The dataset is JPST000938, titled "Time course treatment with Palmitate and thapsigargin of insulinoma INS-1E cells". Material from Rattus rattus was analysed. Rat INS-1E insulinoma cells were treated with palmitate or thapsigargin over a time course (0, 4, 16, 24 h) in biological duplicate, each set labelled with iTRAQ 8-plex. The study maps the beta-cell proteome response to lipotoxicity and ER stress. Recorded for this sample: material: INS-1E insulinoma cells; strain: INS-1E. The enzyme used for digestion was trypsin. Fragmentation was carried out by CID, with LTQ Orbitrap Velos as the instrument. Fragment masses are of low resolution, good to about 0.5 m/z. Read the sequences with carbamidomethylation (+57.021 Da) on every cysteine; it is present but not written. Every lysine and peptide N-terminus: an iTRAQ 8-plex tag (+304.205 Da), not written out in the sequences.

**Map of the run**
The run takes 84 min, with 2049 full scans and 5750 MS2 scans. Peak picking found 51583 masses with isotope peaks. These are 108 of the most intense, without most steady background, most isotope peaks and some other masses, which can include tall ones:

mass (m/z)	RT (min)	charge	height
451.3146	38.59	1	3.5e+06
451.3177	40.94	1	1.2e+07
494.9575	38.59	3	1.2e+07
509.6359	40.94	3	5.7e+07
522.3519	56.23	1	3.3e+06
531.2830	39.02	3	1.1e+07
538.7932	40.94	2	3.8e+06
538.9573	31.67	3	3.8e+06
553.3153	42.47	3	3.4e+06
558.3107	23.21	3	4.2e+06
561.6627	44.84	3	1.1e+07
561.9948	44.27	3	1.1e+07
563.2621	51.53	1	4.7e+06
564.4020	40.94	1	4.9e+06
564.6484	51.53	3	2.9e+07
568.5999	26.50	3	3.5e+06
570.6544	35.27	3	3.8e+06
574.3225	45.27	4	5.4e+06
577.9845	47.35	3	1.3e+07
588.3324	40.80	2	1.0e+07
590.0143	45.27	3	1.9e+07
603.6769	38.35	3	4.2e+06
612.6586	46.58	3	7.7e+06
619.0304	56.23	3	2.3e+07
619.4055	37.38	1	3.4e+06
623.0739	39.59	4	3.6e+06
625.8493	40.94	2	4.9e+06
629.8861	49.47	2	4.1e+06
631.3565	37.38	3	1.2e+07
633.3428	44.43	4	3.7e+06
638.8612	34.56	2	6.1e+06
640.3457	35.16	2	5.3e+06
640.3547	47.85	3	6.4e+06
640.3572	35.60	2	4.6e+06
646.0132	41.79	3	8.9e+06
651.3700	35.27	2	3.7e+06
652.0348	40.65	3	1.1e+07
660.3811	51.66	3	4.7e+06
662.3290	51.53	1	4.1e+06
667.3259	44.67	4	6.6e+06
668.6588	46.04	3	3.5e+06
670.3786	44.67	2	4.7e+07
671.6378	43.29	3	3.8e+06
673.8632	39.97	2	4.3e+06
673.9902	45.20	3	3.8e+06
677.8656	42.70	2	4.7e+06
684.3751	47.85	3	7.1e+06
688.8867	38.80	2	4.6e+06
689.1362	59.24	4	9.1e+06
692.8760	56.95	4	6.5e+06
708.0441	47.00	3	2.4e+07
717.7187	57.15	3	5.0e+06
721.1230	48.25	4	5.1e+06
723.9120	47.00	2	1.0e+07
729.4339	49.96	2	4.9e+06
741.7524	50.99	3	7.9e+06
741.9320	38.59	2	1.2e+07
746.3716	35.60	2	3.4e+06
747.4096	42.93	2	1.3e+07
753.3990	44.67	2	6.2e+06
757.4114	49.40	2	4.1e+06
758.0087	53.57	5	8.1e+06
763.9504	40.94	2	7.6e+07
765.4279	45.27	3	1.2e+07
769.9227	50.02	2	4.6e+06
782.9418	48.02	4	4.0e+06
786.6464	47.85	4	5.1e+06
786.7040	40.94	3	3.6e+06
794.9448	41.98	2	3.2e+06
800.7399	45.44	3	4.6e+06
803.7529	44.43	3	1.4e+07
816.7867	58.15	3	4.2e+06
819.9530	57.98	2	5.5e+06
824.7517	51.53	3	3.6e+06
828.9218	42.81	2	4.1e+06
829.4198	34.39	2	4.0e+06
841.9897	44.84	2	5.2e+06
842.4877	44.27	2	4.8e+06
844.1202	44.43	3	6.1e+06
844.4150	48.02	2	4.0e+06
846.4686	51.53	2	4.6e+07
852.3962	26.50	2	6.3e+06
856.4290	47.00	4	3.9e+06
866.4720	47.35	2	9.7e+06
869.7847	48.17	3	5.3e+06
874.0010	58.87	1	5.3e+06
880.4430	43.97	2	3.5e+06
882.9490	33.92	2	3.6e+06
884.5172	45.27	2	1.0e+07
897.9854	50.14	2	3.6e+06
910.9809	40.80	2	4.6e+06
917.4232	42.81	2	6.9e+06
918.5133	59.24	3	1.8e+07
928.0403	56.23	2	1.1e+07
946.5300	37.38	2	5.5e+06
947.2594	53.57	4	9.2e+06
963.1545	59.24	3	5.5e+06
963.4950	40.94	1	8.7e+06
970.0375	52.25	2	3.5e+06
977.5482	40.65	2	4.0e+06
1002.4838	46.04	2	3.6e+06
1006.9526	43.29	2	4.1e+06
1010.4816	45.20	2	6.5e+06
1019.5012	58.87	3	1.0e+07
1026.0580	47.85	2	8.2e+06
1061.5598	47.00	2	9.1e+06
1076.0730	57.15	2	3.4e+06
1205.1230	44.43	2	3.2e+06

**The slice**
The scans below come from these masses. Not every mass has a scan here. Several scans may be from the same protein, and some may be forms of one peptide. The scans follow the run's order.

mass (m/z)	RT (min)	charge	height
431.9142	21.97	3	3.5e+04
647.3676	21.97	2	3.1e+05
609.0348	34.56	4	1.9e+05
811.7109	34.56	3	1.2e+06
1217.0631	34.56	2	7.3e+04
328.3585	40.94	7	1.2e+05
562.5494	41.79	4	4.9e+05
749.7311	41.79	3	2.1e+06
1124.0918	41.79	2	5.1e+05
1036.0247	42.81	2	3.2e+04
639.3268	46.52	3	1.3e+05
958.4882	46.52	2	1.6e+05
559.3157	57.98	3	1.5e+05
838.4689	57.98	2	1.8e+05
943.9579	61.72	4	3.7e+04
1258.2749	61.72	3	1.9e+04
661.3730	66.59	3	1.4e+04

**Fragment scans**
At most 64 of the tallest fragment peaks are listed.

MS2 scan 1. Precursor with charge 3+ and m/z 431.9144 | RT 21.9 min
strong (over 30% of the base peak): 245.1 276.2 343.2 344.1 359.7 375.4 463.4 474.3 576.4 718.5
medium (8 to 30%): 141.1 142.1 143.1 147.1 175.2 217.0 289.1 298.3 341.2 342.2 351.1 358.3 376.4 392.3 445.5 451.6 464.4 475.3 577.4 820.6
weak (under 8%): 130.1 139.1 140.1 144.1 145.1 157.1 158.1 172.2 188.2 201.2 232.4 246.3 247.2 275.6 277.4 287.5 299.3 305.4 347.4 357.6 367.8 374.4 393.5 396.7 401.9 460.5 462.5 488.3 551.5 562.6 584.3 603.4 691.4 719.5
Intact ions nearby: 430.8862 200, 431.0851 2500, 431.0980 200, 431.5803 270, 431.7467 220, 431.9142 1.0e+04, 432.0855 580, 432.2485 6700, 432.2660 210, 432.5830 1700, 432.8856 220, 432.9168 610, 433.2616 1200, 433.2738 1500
Suggested sequence: SAIN(deam)EVVTR (prob. 99%)
Fragment annotation:
158.1 y(1)-NH3+
175.2 y(1)+
188.2 y(3)++
276.2 y(2)+
358.3 y(3)-NH3+
359.7 y(6)++
375.4 y(3)+
376.4 y(3)+ iso1
392.3 b(1)+
445.5 b(2)-H2O+
451.6 b(6)-H2O++ or y(8)++
460.5 b(6)++
463.4 b(2)+
464.4 b(2)+ iso1
474.3 y(4)+
475.3 y(4)+ iso1
576.4 b(3)+
577.4 b(3)+ iso1
603.4 y(5)+
718.5 y(6)+
719.5 y(6)+ iso1
820.6 b(5)+

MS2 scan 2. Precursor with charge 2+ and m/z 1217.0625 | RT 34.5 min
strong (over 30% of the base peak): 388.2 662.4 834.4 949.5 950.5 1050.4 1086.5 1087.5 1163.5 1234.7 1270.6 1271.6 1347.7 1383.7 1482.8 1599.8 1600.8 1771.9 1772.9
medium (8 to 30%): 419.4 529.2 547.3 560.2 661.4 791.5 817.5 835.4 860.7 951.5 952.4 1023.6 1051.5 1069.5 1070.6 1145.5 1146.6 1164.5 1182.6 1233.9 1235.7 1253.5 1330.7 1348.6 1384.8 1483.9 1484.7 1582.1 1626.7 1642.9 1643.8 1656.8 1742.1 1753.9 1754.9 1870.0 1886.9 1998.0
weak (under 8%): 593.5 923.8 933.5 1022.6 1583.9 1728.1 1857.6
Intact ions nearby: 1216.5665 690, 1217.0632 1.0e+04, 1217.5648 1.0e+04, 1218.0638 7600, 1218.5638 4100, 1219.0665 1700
Suggested sequence: NQDECVIALHDCNGDVNR (prob. 99%)
Fragment annotation:
388.2 y(3)+
419.4 b(1)+
529.2 b(2)-H2O+
547.3 b(2)+
560.2 y(5)+
662.4 b(3)+
791.5 b(4)+
834.4 y(7)+
835.4 y(7)+ iso1
933.5 b(5)-H2O+
949.5 y(8)+
1022.6 a(6)+
1023.6 b(15)++
1050.4 b(6)+
1051.5 b(6)+ iso1
1069.5 y(9)-NH3+
1070.6 y(9)-NH3+ iso1
1086.5 y(9)+
1087.5 y(9)+ iso1
1145.5 b(7)-H2O+
1146.6 b(7)-NH3+
1163.5 b(7)+
1164.5 b(7)+ iso1
1182.6 y(10)-NH3+
1234.7 b(8)+
1235.7 b(8)+ iso1
1253.5 y(11)-NH3+
1270.6 y(11)+
1271.6 y(11)+ iso1
1330.7 b(9)-NH3+
1347.7 b(9)+
1348.6 b(9)+ iso1
1383.7 y(12)+
1384.8 y(12)+ iso1
1482.8 y(13)+
1483.9 y(13)+ iso1
1599.8 b(11)+
1600.8 b(11)+ iso1
1642.9 y(14)+
1643.8 y(14)+ iso1
1771.9 y(15)+
1772.9 y(15)+ iso1
1886.9 y(16)+

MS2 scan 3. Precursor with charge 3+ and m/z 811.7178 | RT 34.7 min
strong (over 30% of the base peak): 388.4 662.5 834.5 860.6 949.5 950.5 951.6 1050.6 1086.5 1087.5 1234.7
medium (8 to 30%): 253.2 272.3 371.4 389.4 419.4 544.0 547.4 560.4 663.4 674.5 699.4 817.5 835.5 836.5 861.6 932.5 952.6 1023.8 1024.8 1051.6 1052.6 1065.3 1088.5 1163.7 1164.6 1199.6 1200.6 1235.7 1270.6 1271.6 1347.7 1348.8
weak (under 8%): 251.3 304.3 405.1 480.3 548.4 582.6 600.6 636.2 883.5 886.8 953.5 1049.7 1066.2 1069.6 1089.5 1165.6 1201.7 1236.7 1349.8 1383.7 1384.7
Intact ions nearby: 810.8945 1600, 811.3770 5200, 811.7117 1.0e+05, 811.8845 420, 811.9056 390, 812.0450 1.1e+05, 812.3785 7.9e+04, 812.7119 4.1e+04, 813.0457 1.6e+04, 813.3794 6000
The same neutral mass as scan 2, at another charge and at about the same time. Shared peaks include that scan's b(15)++, y(3)+, y(5)+, y(7)+, y(8)+, y(9)+, y(11)+ and y(12)+.
Suggested sequence: NQDECVIALHDCNGDVNR (prob. 90%)
Fragment annotation:
272.3 y(2)-NH3+
371.4 y(3)-NH3+
388.4 y(3)+
389.4 y(3)+ iso1
419.4 b(1)+
544.0 y(9)++
547.4 b(2)+
548.4 b(2)+ iso1
560.4 y(5)+
600.6 y(10)++
636.2 y(11)++
662.5 b(3)+
663.4 b(3)+ iso1
674.5 y(6)+
817.5 y(7)-NH3+
834.5 y(7)+
835.5 y(7)+ iso1
886.8 y(15)++
932.5 y(8)-NH3+
949.5 y(8)+
950.5 y(8)+ iso1
951.6 b(5)+
952.6 b(5)+ iso1
1023.8 b(15)++
1050.6 b(6)+
1051.6 b(6)+ iso1
1069.6 y(9)-NH3+
1086.5 y(9)+
1087.5 y(9)+ iso1
1163.7 b(7)+
1164.6 b(7)+ iso1
1199.6 y(10)+
1200.6 y(10)+ iso1
1234.7 b(8)+
1235.7 b(8)+ iso1
1270.6 y(11)+
1271.6 y(11)+ iso1
1347.7 b(9)+
1348.8 b(9)+ iso1
1383.7 y(12)+
1384.7 y(12)+ iso1

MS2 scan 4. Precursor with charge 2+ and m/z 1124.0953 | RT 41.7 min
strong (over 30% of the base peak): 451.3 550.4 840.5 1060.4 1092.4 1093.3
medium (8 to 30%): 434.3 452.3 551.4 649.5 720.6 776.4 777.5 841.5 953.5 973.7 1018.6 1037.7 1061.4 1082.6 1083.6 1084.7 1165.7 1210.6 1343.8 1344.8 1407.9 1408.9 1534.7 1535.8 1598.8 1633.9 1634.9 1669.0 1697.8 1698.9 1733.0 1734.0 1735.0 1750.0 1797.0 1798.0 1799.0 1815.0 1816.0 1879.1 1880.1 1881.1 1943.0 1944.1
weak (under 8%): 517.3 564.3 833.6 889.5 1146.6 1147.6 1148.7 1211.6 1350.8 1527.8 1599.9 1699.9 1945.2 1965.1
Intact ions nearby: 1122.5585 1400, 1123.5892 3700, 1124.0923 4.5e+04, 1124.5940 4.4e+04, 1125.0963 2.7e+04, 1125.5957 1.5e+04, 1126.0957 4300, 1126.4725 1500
Suggested sequence: EM(ox)SGDLEQGM(ox)LAVVK (prob. 99%)
Fragment annotation:
434.3 b(1)+
451.3 y(1)+
452.3 y(1)+ iso1
550.4 y(2)+
551.4 y(2)+ iso1
564.3 b(2)-NH3+
649.5 y(3)+
720.6 y(4)+
833.6 y(5)+
840.5 b(5)+
841.5 b(5)+ iso1
953.5 b(6)+
1037.7 y(7)+
1082.6 b(7)+
1148.7 y(8)-NH3+
1165.7 y(8)+
1210.6 b(8)+
1211.6 b(8)+ iso1
1407.9 y(10)+
1408.9 y(10)+ iso1
1527.8 b(11)+
1598.8 b(12)+
1599.9 b(12)+ iso1
1697.8 b(13)+
1698.9 b(13)+ iso1
1797.0 b(14)+ or y(14)-NH3+

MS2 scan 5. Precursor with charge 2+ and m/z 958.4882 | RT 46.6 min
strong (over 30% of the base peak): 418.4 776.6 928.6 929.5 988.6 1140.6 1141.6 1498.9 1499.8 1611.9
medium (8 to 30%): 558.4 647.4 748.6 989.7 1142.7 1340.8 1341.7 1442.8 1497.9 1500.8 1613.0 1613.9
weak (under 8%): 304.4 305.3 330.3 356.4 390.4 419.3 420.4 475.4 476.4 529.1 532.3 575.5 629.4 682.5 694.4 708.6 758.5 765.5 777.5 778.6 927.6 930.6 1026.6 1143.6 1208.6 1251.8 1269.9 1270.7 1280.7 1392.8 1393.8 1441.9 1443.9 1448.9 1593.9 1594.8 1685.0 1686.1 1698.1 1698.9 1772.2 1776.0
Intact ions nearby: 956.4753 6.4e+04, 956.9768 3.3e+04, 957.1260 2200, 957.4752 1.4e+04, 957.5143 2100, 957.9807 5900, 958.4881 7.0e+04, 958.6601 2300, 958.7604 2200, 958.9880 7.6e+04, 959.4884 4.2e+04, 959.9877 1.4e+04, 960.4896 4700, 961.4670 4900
Suggested sequence: IGTAEPDYGALYEGR (prob. 99%)
Fragment annotation:
390.4 a(1)+
418.4 b(1)+
419.3 b(1)+ iso1
475.4 b(2)+
558.4 b(3)-H2O+
629.4 b(4)-H2O+
647.4 b(4)+
708.6 y(6)+
748.6 a(5)+
758.5 b(5)-H2O+
765.5 y(7)+
776.6 b(5)+
777.5 b(5)+ iso1
928.6 y(8)+
929.5 y(8)+ iso1
988.6 b(7)+
989.7 b(7)+ iso1
1026.6 y(9)-NH3+
1140.6 y(10)+
1141.6 y(10)+ iso1
1208.6 b(9)+
1340.8 y(12)+
1341.7 y(12)+ iso1
1392.8 b(11)+
1441.9 y(13)+
1442.8 y(13)+ iso1
1498.9 y(14)+
1499.8 y(14)+ iso1
1685.0 b(13)+

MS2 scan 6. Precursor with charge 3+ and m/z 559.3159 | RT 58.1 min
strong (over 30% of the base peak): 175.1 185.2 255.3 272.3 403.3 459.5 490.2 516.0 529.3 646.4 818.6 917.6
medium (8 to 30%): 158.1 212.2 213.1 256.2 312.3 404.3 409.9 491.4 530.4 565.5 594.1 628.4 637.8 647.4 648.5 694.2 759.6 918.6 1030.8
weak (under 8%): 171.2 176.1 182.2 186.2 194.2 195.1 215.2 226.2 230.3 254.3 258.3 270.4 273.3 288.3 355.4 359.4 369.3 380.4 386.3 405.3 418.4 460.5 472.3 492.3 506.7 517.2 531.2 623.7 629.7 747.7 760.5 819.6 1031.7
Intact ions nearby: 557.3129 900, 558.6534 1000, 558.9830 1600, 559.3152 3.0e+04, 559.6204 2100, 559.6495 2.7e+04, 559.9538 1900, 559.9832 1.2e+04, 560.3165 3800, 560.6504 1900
Suggested sequence: DLDVAVLVGSMPR (prob. 99%)
Fragment annotation:
158.1 y(1)-NH3+
175.1 y(1)+
254.3 y(2)-H2O+
272.3 y(2)+
380.4 y(7)++
386.3 y(3)-NH3+
403.3 y(3)+
404.3 y(3)+ iso1
409.9 b(5)++
459.5 b(6)++
472.3 y(4)-H2O+
490.2 y(4)+
491.4 y(4)+ iso1
516.0 b(7)++
565.5 b(8)++
594.1 b(9)++
628.4 b(10)-H2O++ or y(6)-H2O+
637.8 b(10)++
646.4 y(6)+
647.4 y(6)+ iso1
694.2 b(11)-H2O++
759.6 y(7)+
760.5 y(7)+ iso1
818.6 b(5)+
819.6 b(5)+ iso1
917.6 b(6)+
918.6 b(6)+ iso1

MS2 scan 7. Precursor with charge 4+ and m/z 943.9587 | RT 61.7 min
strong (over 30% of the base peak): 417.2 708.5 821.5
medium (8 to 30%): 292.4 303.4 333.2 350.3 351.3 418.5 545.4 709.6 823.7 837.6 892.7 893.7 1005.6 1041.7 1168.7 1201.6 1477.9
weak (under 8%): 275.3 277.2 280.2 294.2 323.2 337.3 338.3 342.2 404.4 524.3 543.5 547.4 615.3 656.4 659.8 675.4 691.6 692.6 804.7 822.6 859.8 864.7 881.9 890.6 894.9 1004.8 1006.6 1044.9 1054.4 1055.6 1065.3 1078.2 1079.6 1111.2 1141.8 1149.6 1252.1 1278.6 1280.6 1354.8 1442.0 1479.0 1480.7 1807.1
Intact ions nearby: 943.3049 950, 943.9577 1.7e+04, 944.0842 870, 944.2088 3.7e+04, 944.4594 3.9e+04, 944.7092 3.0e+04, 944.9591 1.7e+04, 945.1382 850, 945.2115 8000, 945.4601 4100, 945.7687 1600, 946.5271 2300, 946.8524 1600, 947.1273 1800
Suggested sequence: VEELEHCCIQLSGETDTIGEYIALYQNQR (prob. 90%)
Fragment annotation:
303.4 y(2)+
404.4 b(1)+
417.2 y(3)+
545.4 y(4)+
708.5 y(5)+
709.6 y(5)+ iso1
821.5 y(6)+
822.6 y(6)+ iso1
892.7 y(7)+
1005.6 y(8)+
1006.6 y(8)+ iso1
1041.7 b(6)+
1168.7 y(9)+
1201.6 b(7)+
1280.6 y(10)-NH3+
1354.8 y(11)+

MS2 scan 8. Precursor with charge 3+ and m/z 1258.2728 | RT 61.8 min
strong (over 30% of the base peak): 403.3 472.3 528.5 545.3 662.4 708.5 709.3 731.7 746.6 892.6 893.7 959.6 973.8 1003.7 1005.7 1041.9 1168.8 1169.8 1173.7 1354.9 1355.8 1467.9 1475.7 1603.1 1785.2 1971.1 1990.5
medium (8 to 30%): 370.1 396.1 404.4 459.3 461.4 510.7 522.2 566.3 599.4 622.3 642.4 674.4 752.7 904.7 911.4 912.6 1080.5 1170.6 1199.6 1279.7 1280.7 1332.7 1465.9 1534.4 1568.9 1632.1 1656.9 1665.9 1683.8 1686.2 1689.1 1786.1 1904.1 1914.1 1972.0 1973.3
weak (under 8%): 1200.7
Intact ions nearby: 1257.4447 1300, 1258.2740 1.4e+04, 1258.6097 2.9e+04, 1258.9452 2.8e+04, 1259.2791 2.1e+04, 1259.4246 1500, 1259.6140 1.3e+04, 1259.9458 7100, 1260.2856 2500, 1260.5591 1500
Same neutral mass as scan 7, in a different charge state and at about the same time. The peaks in common include scan 7's y(4)+, y(5)+, y(7)+, y(8)+, y(9)+ and y(11)+.
Suggested sequence: VEELEHCCIQLSGETDTIGEYIALYQNQR (prob. 99%)
Fragment annotation:
545.3 y(4)+
662.4 b(3)+
708.5 y(5)+
892.6 y(7)+
904.7 b(5)+
1005.7 y(8)+
1168.8 y(9)+
1169.8 y(9)+ iso1
1173.7 a(7)+
1279.7 y(10)-H2O+
1354.9 y(11)+
1355.8 y(11)+ iso1
1467.9 y(12)+
1568.9 y(13)+
1914.1 y(16)+
1971.1 y(17)+
1972.0 y(17)+ iso1

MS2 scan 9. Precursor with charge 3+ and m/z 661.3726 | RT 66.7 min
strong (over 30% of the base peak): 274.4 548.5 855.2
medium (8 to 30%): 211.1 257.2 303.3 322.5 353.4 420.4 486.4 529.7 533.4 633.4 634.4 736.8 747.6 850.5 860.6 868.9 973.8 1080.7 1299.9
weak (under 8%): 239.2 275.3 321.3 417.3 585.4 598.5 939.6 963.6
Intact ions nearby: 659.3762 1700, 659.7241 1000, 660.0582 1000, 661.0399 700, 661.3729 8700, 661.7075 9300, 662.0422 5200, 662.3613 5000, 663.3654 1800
Suggested sequence: no reliable match

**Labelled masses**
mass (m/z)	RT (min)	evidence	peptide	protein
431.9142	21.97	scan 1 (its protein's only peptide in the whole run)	SAIN(deam)EVVTR	Rpl31 (rests on one peptide)
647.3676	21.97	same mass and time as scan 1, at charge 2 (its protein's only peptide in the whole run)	SAIN(deam)EVVTR	Rpl31 (rests on one peptide)
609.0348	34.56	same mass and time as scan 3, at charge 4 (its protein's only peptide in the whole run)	NQDECVIALHDCNGDVNR	Ubap2l (rests on one peptide)
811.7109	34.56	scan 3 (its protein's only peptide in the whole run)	NQDECVIALHDCNGDVNR	Ubap2l (rests on one peptide)
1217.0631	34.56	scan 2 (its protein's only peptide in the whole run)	NQDECVIALHDCNGDVNR	Ubap2l (rests on one peptide)
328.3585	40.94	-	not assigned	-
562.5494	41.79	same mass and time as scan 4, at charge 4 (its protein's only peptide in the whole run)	EM(ox)SGDLEQGM(ox)LAVVK	Anxa11 (rests on one peptide)
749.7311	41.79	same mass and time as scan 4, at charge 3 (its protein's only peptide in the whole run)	EM(ox)SGDLEQGM(ox)LAVVK	Anxa11 (rests on one peptide)
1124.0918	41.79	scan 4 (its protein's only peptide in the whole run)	EM(ox)SGDLEQGM(ox)LAVVK	Anxa11 (rests on one peptide)
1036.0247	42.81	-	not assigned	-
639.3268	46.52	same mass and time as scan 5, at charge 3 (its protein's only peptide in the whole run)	IGTAEPDYGALYEGR	Plcg1 (rests on one peptide)
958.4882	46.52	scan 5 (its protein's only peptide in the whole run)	IGTAEPDYGALYEGR	Plcg1 (rests on one peptide)
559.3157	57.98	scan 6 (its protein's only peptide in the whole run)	DLDVAVLVGSMPR	Mdh1 (rests on one peptide)
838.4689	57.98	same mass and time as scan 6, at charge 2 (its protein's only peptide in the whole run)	DLDVAVLVGSMPR	Mdh1 (rests on one peptide)
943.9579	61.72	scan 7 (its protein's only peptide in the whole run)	VEELEHCCIQLSGETDTIGEYIALYQNQR	Golga2 (rests on one peptide)
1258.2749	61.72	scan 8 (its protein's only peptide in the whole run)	VEELEHCCIQLSGETDTIGEYIALYQNQR	Golga2 (rests on one peptide)
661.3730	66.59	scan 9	not assigned	-